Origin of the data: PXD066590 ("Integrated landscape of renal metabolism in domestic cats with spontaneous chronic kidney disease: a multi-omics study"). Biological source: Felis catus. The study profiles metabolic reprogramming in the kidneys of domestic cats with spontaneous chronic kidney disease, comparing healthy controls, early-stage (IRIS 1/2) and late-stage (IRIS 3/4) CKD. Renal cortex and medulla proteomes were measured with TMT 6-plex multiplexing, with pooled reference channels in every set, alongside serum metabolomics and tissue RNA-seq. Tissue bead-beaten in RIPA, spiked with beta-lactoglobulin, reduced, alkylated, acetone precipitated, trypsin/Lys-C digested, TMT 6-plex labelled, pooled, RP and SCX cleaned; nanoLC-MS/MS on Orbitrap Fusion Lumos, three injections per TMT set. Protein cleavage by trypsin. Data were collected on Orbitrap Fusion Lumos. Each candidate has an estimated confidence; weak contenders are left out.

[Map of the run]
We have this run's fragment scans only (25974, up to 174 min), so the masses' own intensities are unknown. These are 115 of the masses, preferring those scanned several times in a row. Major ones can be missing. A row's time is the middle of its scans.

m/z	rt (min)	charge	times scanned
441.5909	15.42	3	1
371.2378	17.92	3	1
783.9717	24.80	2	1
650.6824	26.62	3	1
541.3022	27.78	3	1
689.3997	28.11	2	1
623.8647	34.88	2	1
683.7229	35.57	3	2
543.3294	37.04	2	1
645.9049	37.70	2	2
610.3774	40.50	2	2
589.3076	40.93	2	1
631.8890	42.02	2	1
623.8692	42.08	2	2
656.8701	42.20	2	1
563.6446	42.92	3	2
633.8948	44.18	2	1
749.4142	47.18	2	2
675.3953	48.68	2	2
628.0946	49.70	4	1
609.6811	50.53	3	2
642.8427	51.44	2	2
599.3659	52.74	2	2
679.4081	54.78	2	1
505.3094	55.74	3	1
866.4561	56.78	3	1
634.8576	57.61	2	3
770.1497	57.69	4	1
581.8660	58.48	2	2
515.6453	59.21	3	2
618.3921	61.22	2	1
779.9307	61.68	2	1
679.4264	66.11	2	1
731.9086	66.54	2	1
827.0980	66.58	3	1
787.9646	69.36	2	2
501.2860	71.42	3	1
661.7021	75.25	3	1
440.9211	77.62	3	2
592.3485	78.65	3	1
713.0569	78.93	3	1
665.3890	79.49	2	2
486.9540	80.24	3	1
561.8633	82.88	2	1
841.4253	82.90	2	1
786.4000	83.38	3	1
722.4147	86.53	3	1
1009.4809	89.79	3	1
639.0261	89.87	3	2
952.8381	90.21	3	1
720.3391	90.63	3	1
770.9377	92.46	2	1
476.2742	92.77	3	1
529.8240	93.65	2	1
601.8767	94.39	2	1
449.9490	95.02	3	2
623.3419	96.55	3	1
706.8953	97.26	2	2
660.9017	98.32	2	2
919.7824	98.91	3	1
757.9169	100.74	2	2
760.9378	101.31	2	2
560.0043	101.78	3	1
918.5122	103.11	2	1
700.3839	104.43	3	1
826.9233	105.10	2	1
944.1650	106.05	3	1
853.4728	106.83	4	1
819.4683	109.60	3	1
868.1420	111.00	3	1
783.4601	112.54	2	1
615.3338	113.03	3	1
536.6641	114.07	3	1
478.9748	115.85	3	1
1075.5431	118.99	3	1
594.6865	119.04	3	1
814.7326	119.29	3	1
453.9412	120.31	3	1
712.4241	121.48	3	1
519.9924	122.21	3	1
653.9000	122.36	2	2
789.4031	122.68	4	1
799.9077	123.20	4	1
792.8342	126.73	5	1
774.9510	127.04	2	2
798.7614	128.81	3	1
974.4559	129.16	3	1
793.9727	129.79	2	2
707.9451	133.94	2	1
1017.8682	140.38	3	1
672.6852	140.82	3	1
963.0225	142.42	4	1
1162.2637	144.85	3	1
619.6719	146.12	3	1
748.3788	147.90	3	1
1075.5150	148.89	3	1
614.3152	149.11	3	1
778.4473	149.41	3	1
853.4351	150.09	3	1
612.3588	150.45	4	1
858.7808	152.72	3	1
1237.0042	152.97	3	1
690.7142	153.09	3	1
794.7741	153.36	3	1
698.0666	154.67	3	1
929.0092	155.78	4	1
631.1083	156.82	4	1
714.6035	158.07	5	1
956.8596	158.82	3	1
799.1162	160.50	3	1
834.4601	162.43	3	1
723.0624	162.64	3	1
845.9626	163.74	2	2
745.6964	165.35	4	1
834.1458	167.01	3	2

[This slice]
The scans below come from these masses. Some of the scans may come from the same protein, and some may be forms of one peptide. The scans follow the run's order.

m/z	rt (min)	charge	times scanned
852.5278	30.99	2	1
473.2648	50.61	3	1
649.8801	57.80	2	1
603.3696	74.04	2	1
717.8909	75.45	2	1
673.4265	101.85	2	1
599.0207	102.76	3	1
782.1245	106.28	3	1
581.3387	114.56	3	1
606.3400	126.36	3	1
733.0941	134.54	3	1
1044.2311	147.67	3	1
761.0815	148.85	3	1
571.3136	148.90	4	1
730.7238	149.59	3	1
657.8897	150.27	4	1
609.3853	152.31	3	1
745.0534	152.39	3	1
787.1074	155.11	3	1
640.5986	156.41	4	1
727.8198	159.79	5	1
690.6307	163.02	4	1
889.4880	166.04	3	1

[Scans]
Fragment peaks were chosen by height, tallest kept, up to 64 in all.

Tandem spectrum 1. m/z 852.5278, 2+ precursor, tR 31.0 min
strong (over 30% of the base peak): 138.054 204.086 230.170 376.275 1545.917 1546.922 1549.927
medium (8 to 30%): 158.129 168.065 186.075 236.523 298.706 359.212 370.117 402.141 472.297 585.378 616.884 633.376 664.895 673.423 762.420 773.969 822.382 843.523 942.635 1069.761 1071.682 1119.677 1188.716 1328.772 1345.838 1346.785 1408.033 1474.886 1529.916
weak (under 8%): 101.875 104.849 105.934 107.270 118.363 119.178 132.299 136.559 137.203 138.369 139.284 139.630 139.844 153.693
Candidate: [+229.1629]-EILK[+229.1629]EQEK[+229.1629]
Probability correct: 98%
From: DJ-1/PfpI domain-containing protein (PARK7, A0ABI7ZWL6)
Explained peaks: 376.275 y1, 633.376 y3, 762.420 y4, 1119.677 y5, 616.884 y6^2, 1345.838 y7, 673.423 y7^2, 359.212 b1, 472.297 b2, 585.378 b3, 942.635 b4, 1071.682 b5, 1328.772 b7, 664.895 b7^2, 843.523 p-H2O^2, 230.170 tag ion

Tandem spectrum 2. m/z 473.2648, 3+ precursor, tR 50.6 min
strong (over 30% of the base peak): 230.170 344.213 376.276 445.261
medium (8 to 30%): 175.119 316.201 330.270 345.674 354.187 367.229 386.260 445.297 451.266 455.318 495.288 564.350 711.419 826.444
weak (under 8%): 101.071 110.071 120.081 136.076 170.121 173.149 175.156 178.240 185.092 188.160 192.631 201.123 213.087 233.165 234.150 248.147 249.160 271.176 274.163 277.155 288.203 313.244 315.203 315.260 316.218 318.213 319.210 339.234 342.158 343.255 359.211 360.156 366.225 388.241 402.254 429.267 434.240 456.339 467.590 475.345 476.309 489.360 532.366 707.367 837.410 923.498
Candidate: [+229.1629]-HQPDFIYLR
Probability correct: 99%
From: Anion exchange protein (SLC4A4, A0ABI7XV37)
Explained peaks: 175.119 y1, 288.203 y2, 451.266 y3, 564.350 y4, 711.419 y5, 826.444 y6, 923.498 y7, 367.229 b1, 495.288 b2, 248.147 b2^2, 707.367 b4, 354.187 b4^2, 271.176 y2-NH3, 434.240 y3-NH3, 274.163 y4-NH3^2, 345.674 b4-NH3^2, 837.410 b5-NH3, 339.234 a1, 467.590 p-NH3^3, 360.156 int(PDF), 101.071 immonium Q, 110.071 immonium H, 120.081 immonium F, 136.076 immonium Y, 230.170 tag ion

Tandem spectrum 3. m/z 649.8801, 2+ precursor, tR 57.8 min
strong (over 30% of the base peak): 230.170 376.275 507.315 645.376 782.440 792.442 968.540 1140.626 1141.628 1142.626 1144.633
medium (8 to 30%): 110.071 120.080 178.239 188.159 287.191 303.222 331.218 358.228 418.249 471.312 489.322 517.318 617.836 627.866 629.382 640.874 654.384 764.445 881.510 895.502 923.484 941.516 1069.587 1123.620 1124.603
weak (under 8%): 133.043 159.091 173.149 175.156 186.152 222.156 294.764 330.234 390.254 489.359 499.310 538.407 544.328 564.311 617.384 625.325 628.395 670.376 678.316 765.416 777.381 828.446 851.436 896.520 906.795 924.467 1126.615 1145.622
Candidate: [+229.1629]-QLSAYMK[+229.1629]
Probability correct: 95%
From: AAA+ ATPase domain-containing protein (DYNC1H1, A0ABI7XU61)
Explained peaks: 376.275 y1, 507.315 y2, 670.376 y3, 828.446 y5, 358.228 b1, 471.312 b2, 629.382 b4, 792.442 b5, 923.484 b6, 330.234 a1, 764.445 a5, 640.874 p-H2O^2, 230.170 tag ion

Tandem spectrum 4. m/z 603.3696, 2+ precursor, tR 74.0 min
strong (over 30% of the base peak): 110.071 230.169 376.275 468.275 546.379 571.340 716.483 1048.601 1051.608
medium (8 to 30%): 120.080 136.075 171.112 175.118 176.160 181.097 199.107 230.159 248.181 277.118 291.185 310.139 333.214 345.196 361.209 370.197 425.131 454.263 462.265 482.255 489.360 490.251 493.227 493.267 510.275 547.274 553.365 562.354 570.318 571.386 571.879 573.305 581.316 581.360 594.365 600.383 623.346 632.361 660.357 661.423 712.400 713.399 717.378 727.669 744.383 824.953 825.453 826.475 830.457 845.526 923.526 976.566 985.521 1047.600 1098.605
Candidate: [+229.1629]-MEGIGLK[+229.1629]
Probability correct: 99%
From: PRA1 family protein (ARL6IP5, A0ABI7W5B2)
Explained peaks: 376.275 y1, 489.360 y2, 546.379 y3, 716.483 y5, 845.526 y6, 361.209 b1, 490.251 b2, 547.274 b3, 660.357 b4, 717.378 b5, 830.457 b6, 333.214 a1, 632.361 a4, 594.365 p-H2O^2, 230.169 tag ion

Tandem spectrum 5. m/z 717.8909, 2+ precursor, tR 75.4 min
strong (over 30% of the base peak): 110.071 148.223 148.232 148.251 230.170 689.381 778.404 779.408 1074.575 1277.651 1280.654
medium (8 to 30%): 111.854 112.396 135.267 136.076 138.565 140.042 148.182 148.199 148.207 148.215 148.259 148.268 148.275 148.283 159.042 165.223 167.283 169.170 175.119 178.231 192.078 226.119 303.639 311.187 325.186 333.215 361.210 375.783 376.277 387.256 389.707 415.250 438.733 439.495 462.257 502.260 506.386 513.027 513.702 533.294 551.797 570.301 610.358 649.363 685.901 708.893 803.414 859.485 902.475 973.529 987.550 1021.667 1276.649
Candidate: [+229.1629]-MTAVGLGQMAAR
Probability correct: 99%
From: Major facilitator superfamily (MFS) profile domain-containing protein (SLC22A12, A0ABI7ZDX3)
Explained peaks: 175.119 y1, 803.414 y8, 902.475 y9, 973.529 y10, 1074.575 y11, 361.210 b1, 462.257 b2, 533.294 b3, 689.381 b5, 859.485 b7, 987.550 b8, 333.215 a1, 708.893 p-H2O^2, 230.170 tag ion

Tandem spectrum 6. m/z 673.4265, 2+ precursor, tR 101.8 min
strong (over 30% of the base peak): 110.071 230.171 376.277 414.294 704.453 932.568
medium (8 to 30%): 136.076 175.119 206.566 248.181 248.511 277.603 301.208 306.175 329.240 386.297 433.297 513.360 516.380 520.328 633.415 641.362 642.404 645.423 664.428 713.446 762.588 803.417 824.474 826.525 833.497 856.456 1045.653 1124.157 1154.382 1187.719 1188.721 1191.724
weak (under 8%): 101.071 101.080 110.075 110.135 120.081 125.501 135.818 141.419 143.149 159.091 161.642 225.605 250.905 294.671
Candidate: [+229.1629]-AIVEALSGK[+229.1629]
Probability correct: 99%
From: DJ-1/PfpI domain-containing protein (PARK7, A0ABI7ZWL6)
Explained peaks: 376.277 y1, 433.297 y2, 520.328 y3, 633.415 y4, 704.453 y5, 833.497 y6, 932.568 y7, 1045.653 y8, 301.208 b1, 414.294 b2, 513.360 b3, 642.404 b4, 713.446 b5, 826.525 b6, 386.297 a2, 664.428 p-H2O^2, 230.171 tag ion

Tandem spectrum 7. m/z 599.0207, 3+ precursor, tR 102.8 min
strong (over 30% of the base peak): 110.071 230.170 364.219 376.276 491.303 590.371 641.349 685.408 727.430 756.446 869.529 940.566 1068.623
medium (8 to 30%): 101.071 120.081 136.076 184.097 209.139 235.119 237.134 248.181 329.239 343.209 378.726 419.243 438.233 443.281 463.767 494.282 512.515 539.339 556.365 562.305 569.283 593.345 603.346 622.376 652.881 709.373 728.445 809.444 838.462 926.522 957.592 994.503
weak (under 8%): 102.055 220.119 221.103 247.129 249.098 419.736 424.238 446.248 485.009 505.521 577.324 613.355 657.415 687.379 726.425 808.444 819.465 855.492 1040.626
Candidate: [+229.1629]-VNLEALAQHVDK[+229.1629]
Probability correct: 99%
From: sn-1-specific diacylglycerol lipase ABHD11 (ABHD11, A0ABI8A0M6)
Explained peaks: 376.276 y1, 491.303 y2, 590.371 y3, 727.430 y4, 364.219 y4^2, 855.492 y5, 926.522 y6, 463.767 y6^2, 329.239 b1, 443.281 b2, 556.365 b3, 685.408 b4, 756.446 b5, 869.529 b6, 940.566 b7, 1068.623 b8, 603.346 b9^2, 652.881 b10^2, 838.462 y5-NH3, 419.243 y5-H2O^2, 419.736 y5-NH3^2, 539.339 b3-NH3, 657.415 a4, 1040.626 a8, 593.345 p-NH3^3, 209.139 int(HV-CO), 237.134 int(HV), 101.071 immonium Q, 102.055 immonium E, 110.071 immonium H, 230.170 tag ion

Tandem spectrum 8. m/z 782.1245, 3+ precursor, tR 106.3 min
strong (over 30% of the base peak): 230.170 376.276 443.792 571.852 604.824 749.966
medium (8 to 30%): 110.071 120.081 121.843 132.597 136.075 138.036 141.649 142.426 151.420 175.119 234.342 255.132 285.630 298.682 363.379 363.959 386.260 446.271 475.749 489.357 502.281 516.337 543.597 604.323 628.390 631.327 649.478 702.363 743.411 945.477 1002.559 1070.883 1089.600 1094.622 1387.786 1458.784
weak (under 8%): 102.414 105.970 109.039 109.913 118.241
Candidate: [+229.1629]-K[+229.1629]LADQQLSTVIQDTAVR
Probability correct: 90%
From: sn-1-specific diacylglycerol lipase ABHD11 (ABHD11, A0ABI8A0M6)
Explained peaks: 175.119 y1, 446.271 y4, 1002.559 y9, 1089.600 y10, 1458.784 y13, 443.792 b4^2, 571.852 b6^2, 628.390 b7^2, 230.170 tag ion

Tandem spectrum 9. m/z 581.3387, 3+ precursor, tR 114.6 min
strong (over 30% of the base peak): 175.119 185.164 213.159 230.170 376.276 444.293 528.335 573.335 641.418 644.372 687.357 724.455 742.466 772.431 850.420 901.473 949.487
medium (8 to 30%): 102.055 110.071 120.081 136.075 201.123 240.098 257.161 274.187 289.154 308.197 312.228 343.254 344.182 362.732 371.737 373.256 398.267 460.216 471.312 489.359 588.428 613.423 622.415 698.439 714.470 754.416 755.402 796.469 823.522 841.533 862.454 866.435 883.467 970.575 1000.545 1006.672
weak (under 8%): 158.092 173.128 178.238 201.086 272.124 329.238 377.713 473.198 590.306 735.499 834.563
Candidate: [+229.1629]-IQGLTVEQAEAVVR
Probability correct: 99%
From: AAA+ ATPase domain-containing protein (DYNC1H1, A0ABI7XU61)
Explained peaks: 175.119 y1, 274.187 y2, 373.256 y3, 444.293 y4, 573.335 y5, 644.372 y6, 772.431 y7, 901.473 y8, 1000.545 y9, 343.254 b1, 471.312 b2, 528.335 b3, 641.418 b4, 742.466 b5, 841.533 b6, 970.575 b7, 158.092 y1-NH3, 257.161 y2-NH3, 754.416 y7-H2O, 755.402 y7-NH3, 377.713 y7-H2O^2, 883.467 y8-H2O, 724.455 b5-H2O, 823.522 b6-H2O, 613.423 a4, 714.470 a5, 173.128 int(TV-CO), 201.086 int(AE), 201.123 int(TV), 272.124 int(AEA), 102.055 immonium E, 230.170 tag ion

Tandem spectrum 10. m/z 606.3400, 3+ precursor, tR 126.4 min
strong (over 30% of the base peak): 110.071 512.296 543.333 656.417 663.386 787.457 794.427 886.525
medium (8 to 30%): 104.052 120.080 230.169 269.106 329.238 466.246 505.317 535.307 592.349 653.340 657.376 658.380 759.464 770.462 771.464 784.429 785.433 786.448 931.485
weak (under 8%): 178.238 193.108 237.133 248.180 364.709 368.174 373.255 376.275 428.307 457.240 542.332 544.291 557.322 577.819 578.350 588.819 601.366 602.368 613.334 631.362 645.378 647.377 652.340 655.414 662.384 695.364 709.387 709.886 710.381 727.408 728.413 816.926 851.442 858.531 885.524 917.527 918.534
Candidate: no reliable match

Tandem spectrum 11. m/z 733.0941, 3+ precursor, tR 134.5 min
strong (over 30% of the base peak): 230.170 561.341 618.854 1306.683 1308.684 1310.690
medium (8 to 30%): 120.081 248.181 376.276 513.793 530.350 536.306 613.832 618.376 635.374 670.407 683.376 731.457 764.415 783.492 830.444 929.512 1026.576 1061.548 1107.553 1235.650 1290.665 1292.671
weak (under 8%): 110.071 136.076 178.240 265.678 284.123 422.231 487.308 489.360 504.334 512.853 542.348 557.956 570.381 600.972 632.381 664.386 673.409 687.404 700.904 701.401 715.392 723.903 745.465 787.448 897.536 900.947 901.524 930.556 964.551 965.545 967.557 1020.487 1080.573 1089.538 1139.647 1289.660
Candidate: [+229.1629]-LQAQLNELQAQLNQK[+229.1629]
Probability correct: 90%
From: Nuclear mitotic apparatus protein 1 N-terminal hook domain-containing protein (NUMA1, A0ABI8A9V2)
Explained peaks: 376.276 y1, 504.334 y2, 618.376 y3, 731.457 y4, 930.556 y6, 542.348 b3, 670.407 b4, 783.492 b5, 897.536 b6, 1026.576 b7, 487.308 y2-NH3, 230.170 tag ion

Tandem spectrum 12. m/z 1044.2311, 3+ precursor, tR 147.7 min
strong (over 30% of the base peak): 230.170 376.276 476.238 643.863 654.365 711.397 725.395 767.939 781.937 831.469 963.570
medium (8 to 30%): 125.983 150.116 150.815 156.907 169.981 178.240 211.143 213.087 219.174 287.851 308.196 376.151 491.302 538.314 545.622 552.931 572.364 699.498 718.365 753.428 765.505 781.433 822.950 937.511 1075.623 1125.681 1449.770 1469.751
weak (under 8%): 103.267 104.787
Candidate: [+229.1629]-MDLEK[+229.1629]PNYIVPDYMPLVYDK[+229.1629]
Probability correct: 99%
From: AAA+ ATPase domain-containing protein (DYNC1H1, A0ABI7XU61)
Explained peaks: 376.276 y1, 491.302 y2, 654.365 y3, 753.428 y4, 963.570 y6, 1469.751 y10, 476.238 b2, 718.365 b4, 1075.623 b5, 538.314 b5^2, 643.863 b7^2, 1449.770 b8, 725.395 b8^2, 781.937 b9^2, 831.469 b10^2, 937.511 b12^2, 822.950 b10-NH3^2, 211.143 int(PL), 213.087 int(PD), 376.151 int(PDY), 230.170 tag ion

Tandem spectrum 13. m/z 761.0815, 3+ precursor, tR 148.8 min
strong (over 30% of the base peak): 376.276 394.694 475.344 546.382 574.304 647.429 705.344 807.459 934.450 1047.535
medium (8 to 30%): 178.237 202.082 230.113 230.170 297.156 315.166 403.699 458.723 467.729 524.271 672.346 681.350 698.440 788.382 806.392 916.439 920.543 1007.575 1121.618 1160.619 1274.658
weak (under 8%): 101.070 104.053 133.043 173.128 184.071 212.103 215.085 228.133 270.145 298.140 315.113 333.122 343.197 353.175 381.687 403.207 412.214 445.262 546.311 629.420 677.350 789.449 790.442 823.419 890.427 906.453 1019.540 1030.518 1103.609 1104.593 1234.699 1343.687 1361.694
Candidate: [+229.1629]-GTGEMTQLLNSLC[+57.0215]TAVK[+229.1629]
Probability correct: 99%
From: Fructose-1,6-bisphosphatase 1 (FBP1, A0ABI7WF20)
Explained peaks: 376.276 y1, 475.344 y2, 546.382 y3, 647.429 y4, 807.459 y5, 920.543 y6, 1007.575 y7, 1121.618 y8, 1234.699 y9, 445.262 b3, 574.304 b4, 705.344 b5, 806.392 b6, 934.450 b7, 1047.535 b8, 1160.619 b9, 1274.658 b10, 1361.694 b11, 629.420 y4-H2O, 789.449 y5-H2O, 1103.609 y8-H2O, 1104.593 y8-NH3, 788.382 b6-H2O, 916.439 b7-H2O, 1343.687 b11-H2O, 546.311 a4, 677.350 a5, 906.453 a7, 1019.540 a8, 184.071 int(NS-H2O), 202.082 int(NS), 212.103 int(TQ-H2O), 228.133 int(LN), 230.113 int(TQ), 297.156 int(LNS-H2O), 315.113 int(C[+57.0215]TA-H2O), 315.166 int(LNS), 333.122 int(C[+57.0215]TA), 343.197 int(TQL), 101.070 immonium Q, 104.053 immonium M, 133.043 immonium C(cam), 230.170 tag ion

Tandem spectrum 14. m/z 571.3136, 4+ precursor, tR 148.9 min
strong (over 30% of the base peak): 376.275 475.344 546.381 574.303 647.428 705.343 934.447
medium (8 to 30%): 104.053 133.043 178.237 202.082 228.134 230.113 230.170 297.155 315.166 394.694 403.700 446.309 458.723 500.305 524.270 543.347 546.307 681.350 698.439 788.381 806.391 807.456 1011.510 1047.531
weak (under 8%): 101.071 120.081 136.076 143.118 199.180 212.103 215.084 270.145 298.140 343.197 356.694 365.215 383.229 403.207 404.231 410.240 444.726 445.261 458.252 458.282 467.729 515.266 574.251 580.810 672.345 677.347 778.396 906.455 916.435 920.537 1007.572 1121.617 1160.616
Candidate: [+229.1629]-GTGEMTQLLNSLC[+57.0215]TAVK[+229.1629] selected as M+1
Probability correct: 99%
From: Fructose-1,6-bisphosphatase 1 (FBP1, A0ABI7WF20)
Explained peaks: 376.275 y1, 475.344 y2, 546.381 y3, 647.428 y4, 807.456 y5, 404.231 y5^2, 920.537 y6, 1007.572 y7, 1121.617 y8, 445.261 b3, 574.303 b4, 705.343 b5, 806.391 b6, 934.447 b7, 1047.531 b8, 1160.616 b9, 788.381 b6-H2O, 916.435 b7-H2O, 546.307 a4, 677.347 a5, 778.396 a6, 906.455 a7, 202.082 int(NS), 212.103 int(TQ-H2O), 228.134 int(LN), 230.113 int(TQ), 297.155 int(LNS-H2O), 315.166 int(LNS), 343.197 int(TQL), 101.071 immonium Q, 104.053 immonium M, 133.043 immonium C(cam), 230.170 tag ion

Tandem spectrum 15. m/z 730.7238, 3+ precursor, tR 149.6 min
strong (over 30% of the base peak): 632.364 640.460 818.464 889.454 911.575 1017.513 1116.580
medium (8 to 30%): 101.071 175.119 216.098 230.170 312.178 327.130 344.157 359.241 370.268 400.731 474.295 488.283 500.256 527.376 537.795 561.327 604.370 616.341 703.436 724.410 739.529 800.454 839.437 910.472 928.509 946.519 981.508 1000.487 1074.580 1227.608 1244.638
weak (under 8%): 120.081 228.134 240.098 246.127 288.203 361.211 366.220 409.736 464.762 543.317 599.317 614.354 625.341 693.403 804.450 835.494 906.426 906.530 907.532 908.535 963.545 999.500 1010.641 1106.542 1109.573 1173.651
Candidate: [+229.1629]-MLSAVSQQVQC[+57.0215]IQEALR
Probability correct: 99%
From: AAA+ ATPase domain-containing protein (DYNC1H1, A0ABI7XU61)
Explained peaks: 175.119 y1, 288.203 y2, 359.241 y3, 488.283 y4, 616.341 y5, 889.454 y7, 1017.513 y8, 1116.580 y9, 1244.638 y10, 361.211 b1, 474.295 b2, 561.327 b3, 632.364 b4, 818.464 b6, 946.519 b7, 1074.580 b8, 1173.651 b9, 599.317 y5-NH3, 999.500 y8-H2O, 1000.487 y8-NH3, 500.256 y8-H2O^2, 1227.608 y10-NH3, 543.317 b3-H2O, 614.354 b4-H2O, 800.454 b6-H2O, 928.509 b7-H2O, 604.370 a4, 216.098 int(SQ), 228.134 int(QV), 344.157 int(SQQ), 101.071 immonium Q, 230.170 tag ion

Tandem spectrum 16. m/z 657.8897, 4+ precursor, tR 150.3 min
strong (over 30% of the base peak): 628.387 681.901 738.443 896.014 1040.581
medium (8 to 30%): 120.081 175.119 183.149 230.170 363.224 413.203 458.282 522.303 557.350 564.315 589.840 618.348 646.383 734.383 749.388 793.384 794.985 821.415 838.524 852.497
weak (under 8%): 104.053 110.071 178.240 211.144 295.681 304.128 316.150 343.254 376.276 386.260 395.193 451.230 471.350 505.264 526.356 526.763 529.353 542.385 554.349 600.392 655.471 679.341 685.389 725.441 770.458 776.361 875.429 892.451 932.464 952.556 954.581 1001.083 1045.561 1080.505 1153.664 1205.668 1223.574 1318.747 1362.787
Candidate: [+229.1629]-LDVAPISDIIAIK[+229.1629]SPDTFVR
Probability correct: 99%
From: Electron transfer flavoprotein subunit alpha, mitochondrial (ETFA, A0ABI7Y222)
Explained peaks: 175.119 y1, 522.303 y4, 734.383 y6, 821.415 y7, 589.840 y8^2, 646.383 y9^2, 1362.787 y10, 681.901 y10^2, 738.443 y11^2, 794.985 y12^2, 852.497 y13^2, 896.014 y14^2, 952.556 y15^2, 1001.083 y16^2, 343.254 b1, 458.282 b2, 557.350 b3, 628.387 b4, 725.441 b5, 838.524 b6, 1040.581 b8, 1153.664 b9, 529.353 a3, 600.392 a4, 183.149 int(PI-CO), 211.144 int(PI), 316.150 int(ISD), 413.203 int(PISD), 471.350 int(IK[+229.1629]), 542.385 int(AIK[+229.1629]), 655.471 int(IAIK[+229.1629]), 120.081 immonium F, 230.170 tag ion

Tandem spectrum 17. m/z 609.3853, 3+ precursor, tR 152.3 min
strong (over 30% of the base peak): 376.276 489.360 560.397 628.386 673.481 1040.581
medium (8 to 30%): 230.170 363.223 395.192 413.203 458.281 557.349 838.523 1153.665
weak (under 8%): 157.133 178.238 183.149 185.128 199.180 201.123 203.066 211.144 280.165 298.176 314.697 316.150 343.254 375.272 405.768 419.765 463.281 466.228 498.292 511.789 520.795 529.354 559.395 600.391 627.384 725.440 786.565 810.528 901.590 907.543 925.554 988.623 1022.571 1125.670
Relative to scan 16, this peptide measures about 802.40 Da lighter. Recurring here: scan 16's b1, b2, b3, b4, b5, b6, b8 and b9. Shifted by that mass: that scan's y10 to 560.397 (y3 here).
Candidate: [+229.1629]-LDVAPISDIIAIK[+229.1629]
Probability correct: 99%
From: Electron transfer flavoprotein subunit alpha, mitochondrial (ETFA, A0ABI7Y222)
Explained peaks: 376.276 y1, 489.360 y2, 560.397 y3, 673.481 y4, 786.565 y5, 901.590 y6, 988.623 y7, 343.254 b1, 458.281 b2, 557.349 b3, 628.386 b4, 725.440 b5, 838.523 b6, 925.554 b7, 1040.581 b8, 1153.665 b9, 907.543 b7-H2O, 1022.571 b8-H2O, 529.354 a3, 600.391 a4, 810.528 a6, 1125.670 a9, 157.133 int(IA-CO), 183.149 int(PI-CO), 185.128 int(IA), 201.123 int(IS), 203.066 int(SD), 211.144 int(PI), 280.165 int(PIS-H2O), 298.176 int(PIS), 316.150 int(ISD), 413.203 int(PISD), 230.170 tag ion

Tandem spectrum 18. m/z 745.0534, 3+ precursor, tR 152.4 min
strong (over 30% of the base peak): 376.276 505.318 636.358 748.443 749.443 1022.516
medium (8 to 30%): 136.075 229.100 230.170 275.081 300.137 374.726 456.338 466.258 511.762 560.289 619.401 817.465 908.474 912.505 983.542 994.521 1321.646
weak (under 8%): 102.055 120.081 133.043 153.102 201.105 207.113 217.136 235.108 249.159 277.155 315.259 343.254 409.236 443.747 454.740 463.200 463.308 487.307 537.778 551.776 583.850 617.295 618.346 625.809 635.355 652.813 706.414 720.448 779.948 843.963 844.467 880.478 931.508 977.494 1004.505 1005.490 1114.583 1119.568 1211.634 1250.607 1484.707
Candidate: [+229.1629]-LLYEC[+57.0215]NPMAYIMEK[+229.1629]
Probability correct: 99%
From: Fructose-1,6-bisphosphatase 1 (FBP1, A0ABI7WF20)
Explained peaks: 376.276 y1, 505.318 y2, 636.358 y3, 749.443 y4, 912.505 y5, 983.542 y6, 1114.583 y7, 1211.634 y8, 343.254 b1, 456.338 b2, 619.401 b3, 748.443 b4, 908.474 b5, 1022.516 b6, 1119.568 b7, 1250.607 b8, 1321.646 b9, 1484.707 b10, 487.307 y2-H2O, 618.346 y3-H2O, 1004.505 b6-H2O, 1005.490 b6-NH3, 315.259 a1, 720.448 a4, 880.478 a5, 994.521 a6, 201.105 int(PM-CO), 207.113 int(AY-CO), 229.100 int(PM), 235.108 int(AY), 249.159 int(LY-CO), 275.081 int(C[+57.0215]N), 277.155 int(LY), 300.137 int(PMA), 463.200 int(PMAY), 102.055 immonium E, 133.043 immonium C(cam), 136.075 immonium Y, 230.170 tag ion

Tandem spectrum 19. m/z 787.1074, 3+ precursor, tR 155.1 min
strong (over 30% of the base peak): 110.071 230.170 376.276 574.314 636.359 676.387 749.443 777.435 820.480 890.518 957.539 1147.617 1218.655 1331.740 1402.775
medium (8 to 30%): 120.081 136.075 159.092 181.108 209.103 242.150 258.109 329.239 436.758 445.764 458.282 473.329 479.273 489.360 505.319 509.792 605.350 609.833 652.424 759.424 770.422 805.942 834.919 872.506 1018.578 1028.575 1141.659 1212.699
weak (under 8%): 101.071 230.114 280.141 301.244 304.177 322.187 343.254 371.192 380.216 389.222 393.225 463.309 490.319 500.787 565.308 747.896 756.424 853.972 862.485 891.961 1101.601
Candidate: [+229.1629]-VEFATLQEALAHALMEK[+229.1629]
Probability correct: 99%
From: Nuclear mitotic apparatus protein 1 N-terminal hook domain-containing protein (NUMA1, A0ABI8A9V2)
Explained peaks: 376.276 y1, 505.319 y2, 636.359 y3, 749.443 y4, 820.480 y5, 957.539 y6, 479.273 y6^2, 1028.575 y7, 1141.659 y8, 1212.699 y9, 329.239 b1, 458.282 b2, 605.350 b3, 676.387 b4, 777.435 b5, 890.518 b6, 1018.578 b7, 1147.617 b8, 1218.655 b9, 1331.740 b10, 1402.775 b11, 770.422 b12^2, 805.942 b13^2, 862.485 b14^2, 759.424 b5-H2O, 872.506 b6-H2O, 853.972 b14-NH3^2, 301.244 a1, 181.108 int(AH-CO), 209.103 int(AH), 230.114 int(QE-CO), 242.150 int(LQ), 258.109 int(QE), 280.141 int(AHA), 322.187 int(LAH), 371.192 int(LQE), 393.225 int(ALAH), 101.071 immonium Q, 110.071 immonium H, 120.081 immonium F, 230.170 tag ion

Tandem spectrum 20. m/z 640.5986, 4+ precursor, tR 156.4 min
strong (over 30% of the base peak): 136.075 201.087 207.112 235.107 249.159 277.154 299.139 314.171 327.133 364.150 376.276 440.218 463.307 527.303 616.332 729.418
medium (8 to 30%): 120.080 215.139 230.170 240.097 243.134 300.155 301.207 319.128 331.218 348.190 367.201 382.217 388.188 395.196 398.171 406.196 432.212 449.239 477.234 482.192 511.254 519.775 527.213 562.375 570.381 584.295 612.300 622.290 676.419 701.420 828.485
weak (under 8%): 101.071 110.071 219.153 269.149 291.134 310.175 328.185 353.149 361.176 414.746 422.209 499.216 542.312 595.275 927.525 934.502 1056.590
Candidate: [+229.1629]-TPMGIVLDALEQQEENVSK[+229.1629]
Probability correct: 99%
From: PRA1 family protein (ARL6IP5, A0ABI7W5B2)
Explained peaks: 376.276 y1, 463.307 y2, 562.375 y3, 676.419 y4, 934.502 y6, 331.218 b1, 616.332 b4, 729.418 b5, 828.485 b6, 1056.590 b8, 701.420 a5, 101.071 immonium Q, 230.170 tag ion

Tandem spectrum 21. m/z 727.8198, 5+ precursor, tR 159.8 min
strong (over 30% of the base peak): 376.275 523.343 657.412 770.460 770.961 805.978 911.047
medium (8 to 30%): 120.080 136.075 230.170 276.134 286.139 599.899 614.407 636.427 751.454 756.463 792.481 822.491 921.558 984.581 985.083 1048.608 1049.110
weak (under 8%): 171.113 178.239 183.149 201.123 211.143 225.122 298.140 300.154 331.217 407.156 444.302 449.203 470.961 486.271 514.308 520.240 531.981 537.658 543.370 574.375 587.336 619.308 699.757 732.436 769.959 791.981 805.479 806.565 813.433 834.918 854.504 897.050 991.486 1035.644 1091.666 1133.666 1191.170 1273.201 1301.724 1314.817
Candidate: [+229.1629]-TIVAINK[+229.1629]DPEAPIFQVADYGIVADLFK[+229.1629]
Probability correct: 99%
From: Electron transfer flavoprotein subunit alpha, mitochondrial (ETFA, A0ABI7Y222)
Explained peaks: 376.275 y1, 523.343 y2, 636.427 y3, 751.454 y4, 822.491 y5, 921.558 y6, 1091.666 y8, 331.217 b1, 444.302 b2, 543.370 b3, 614.407 b4, 599.899 b7^2, 657.412 b8^2, 770.460 b10^2, 805.978 b11^2, 854.504 b12^2, 911.047 b13^2, 984.581 b14^2, 1048.608 b15^2, 1133.666 b17^2, 1191.170 b18^2, 171.113 int(VA), 183.149 int(PI-CO), 211.143 int(PI), 276.134 int(FQ), 286.139 int(VAD), 298.140 int(PEA), 300.154 int(ADL), 407.156 int(ADYG), 449.203 int(VADY), 486.271 int(PIFQ), 587.336 int(NK[+229.1629]D), 120.080 immonium F, 136.075 immonium Y, 230.170 tag ion, 770.961 b10^2 13C, 985.083 b14^2 13C, 1049.110 b15^2 13C

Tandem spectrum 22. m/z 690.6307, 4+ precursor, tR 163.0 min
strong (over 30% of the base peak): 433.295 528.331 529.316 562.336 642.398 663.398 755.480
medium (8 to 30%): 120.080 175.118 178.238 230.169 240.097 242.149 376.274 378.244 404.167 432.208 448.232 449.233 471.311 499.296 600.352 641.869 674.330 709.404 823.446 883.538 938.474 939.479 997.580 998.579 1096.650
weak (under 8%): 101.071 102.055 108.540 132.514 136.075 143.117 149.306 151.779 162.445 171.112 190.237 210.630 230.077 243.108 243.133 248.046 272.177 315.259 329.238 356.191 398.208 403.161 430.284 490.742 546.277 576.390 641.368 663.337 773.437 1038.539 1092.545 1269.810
Candidate: [+229.1629]-VEAILQNVQGLEQAVDNFEGK[+229.1629]
Probability correct: 99%
From: BAG cochaperone 3 (BAG3, A0ABI7WYZ1)
Explained peaks: 376.274 y1, 433.295 y2, 562.336 y3, 709.404 y4, 823.446 y5, 938.474 y6, 329.238 b1, 529.316 b3, 642.398 b4, 755.480 b5, 883.538 b6, 997.580 b7, 1096.650 b8, 546.277 y8-NH3^2, 674.330 y10-H2O^2, 430.284 a2, 143.117 int(GL-CO), 171.112 int(GL), 230.077 int(DN), 242.149 int(LQ), 243.108 int(QN), 243.133 int(LE), 356.191 int(LQN), 101.071 immonium Q, 102.055 immonium E, 120.080 immonium F, 230.169 tag ion, 939.479 y6 13C, 998.579 b7 13C

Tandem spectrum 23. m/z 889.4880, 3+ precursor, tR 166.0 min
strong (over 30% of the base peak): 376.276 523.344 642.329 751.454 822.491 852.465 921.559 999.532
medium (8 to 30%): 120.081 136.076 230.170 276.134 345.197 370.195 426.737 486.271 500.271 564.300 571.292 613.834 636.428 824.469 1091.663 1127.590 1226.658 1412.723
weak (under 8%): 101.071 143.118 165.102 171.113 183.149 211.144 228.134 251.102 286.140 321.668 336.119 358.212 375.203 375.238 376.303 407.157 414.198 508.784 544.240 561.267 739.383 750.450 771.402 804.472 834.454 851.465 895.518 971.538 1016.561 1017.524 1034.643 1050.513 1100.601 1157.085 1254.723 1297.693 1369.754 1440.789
Compared with scan 21, the neutral mass is about 968.62 Da lighter. Recurring here: scan 21's y1, y2, y3, y4, y5, y6 and y8.
Candidate: [+229.1629]-DPEAPIFQVADYGIVADLFK[+229.1629]
Probability correct: 99%
From: Electron transfer flavoprotein subunit alpha, mitochondrial (ETFA, A0ABI7Y222)
Explained peaks: 376.276 y1, 523.344 y2, 636.428 y3, 751.454 y4, 822.491 y5, 921.559 y6, 1034.643 y7, 1091.663 y8, 1254.723 y9, 1369.754 y10, 1440.789 y11, 345.197 b1, 571.292 b3, 642.329 b4, 739.383 b5, 852.465 b6, 999.532 b7, 1127.590 b8, 1226.658 b9, 1297.693 b10, 1412.723 b11, 824.469 a6, 971.538 a7, 143.118 int(VA-CO), 171.113 int(VA), 183.149 int(PI-CO), 211.144 int(PI), 228.134 int(QV), 276.134 int(FQ), 286.140 int(VAD), 336.119 int(DYG), 358.212 int(PIF), 375.203 int(FQV), 407.157 int(ADYG), 414.198 int(QVAD), 486.271 int(PIFQ), 101.071 immonium Q, 120.081 immonium F, 136.076 immonium Y, 230.170 tag ion

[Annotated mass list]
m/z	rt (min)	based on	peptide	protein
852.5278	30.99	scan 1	[+229.1629]-EILK[+229.1629]EQEK[+229.1629]	PARK7
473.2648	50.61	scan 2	[+229.1629]-HQPDFIYLR	SLC4A4
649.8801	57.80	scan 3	[+229.1629]-QLSAYMK[+229.1629]	DYNC1H1
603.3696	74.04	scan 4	[+229.1629]-MEGIGLK[+229.1629]	ARL6IP5
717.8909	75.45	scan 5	[+229.1629]-MTAVGLGQMAAR	SLC22A12
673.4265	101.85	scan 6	[+229.1629]-AIVEALSGK[+229.1629]	PARK7
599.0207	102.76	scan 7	[+229.1629]-VNLEALAQHVDK[+229.1629]	ABHD11
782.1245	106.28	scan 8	[+229.1629]-K[+229.1629]LADQQLSTVIQDTAVR	ABHD11
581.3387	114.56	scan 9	[+229.1629]-IQGLTVEQAEAVVR	DYNC1H1
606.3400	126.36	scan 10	unknown	-
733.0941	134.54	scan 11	[+229.1629]-LQAQLNELQAQLNQK[+229.1629]	NUMA1
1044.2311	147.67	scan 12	[+229.1629]-MDLEK[+229.1629]PNYIVPDYMPLVYDK[+229.1629]	DYNC1H1
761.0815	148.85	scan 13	[+229.1629]-GTGEMTQLLNSLC[+57.0215]TAVK[+229.1629]	FBP1
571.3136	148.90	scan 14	[+229.1629]-GTGEMTQLLNSLC[+57.0215]TAVK[+229.1629] selected as M+1	FBP1
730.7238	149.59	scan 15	[+229.1629]-MLSAVSQQVQC[+57.0215]IQEALR	DYNC1H1
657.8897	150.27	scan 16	[+229.1629]-LDVAPISDIIAIK[+229.1629]SPDTFVR	ETFA
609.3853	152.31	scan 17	[+229.1629]-LDVAPISDIIAIK[+229.1629]	ETFA
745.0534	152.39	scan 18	[+229.1629]-LLYEC[+57.0215]NPMAYIMEK[+229.1629]	FBP1
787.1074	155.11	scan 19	[+229.1629]-VEFATLQEALAHALMEK[+229.1629]	NUMA1
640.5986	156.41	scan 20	[+229.1629]-TPMGIVLDALEQQEENVSK[+229.1629]	ARL6IP5
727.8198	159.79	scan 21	[+229.1629]-TIVAINK[+229.1629]DPEAPIFQVADYGIVADLFK[+229.1629]	ETFA
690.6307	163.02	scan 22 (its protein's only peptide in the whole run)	[+229.1629]-VEAILQNVQGLEQAVDNFEGK[+229.1629]	BAG3 (rests on one peptide)
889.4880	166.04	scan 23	[+229.1629]-DPEAPIFQVADYGIVADLFK[+229.1629]	ETFA

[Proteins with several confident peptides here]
- Scans 1 and 6: 2 peptides of DJ-1/PfpI domain-containing protein (PARK7, A0ABI7ZWL6). These scans cover residues 70-77 and 147-155 of its 169 residues.
- Scans 3, 9, 12 and 15: 4 peptides of AAA+ ATPase domain-containing protein (DYNC1H1, A0ABI7XU61). These scans cover residues 657-663, 1967-1983, 3113-3132 and 3924-3937 of its 4447 residues.
- Scans 4 and 20: 2 peptides of PRA1 family protein (ARL6IP5, A0ABI7W5B2). These scans cover residues 152-158 and 160-178 of its 188 residues.
- Scans 7 and 8: 2 peptides of sn-1-specific diacylglycerol lipase ABHD11 (ABHD11, A0ABI8A0M6). These scans cover residues 268-284 and 302-313 of its 383 residues.
- Scans 11 and 19: 2 peptides of Nuclear mitotic apparatus protein 1 N-terminal hook domain-containing protein (NUMA1, A0ABI8A9V2). These scans cover residues 1042-1058 and 1596-1610 of its 2124 residues.
- Scans 13, 14 and 18: 2 peptides of Fructose-1,6-bisphosphatase 1 (FBP1, A0ABI7WF20). These scans cover residues 27-43 and 278-291 of its 338 residues.
- Scans 16, 17, 21 and 23: 4 peptides of Electron transfer flavoprotein subunit alpha, mitochondrial (ETFA, A0ABI7Y222). These scans cover residues 212-231 and 380-406 of its 418 residues.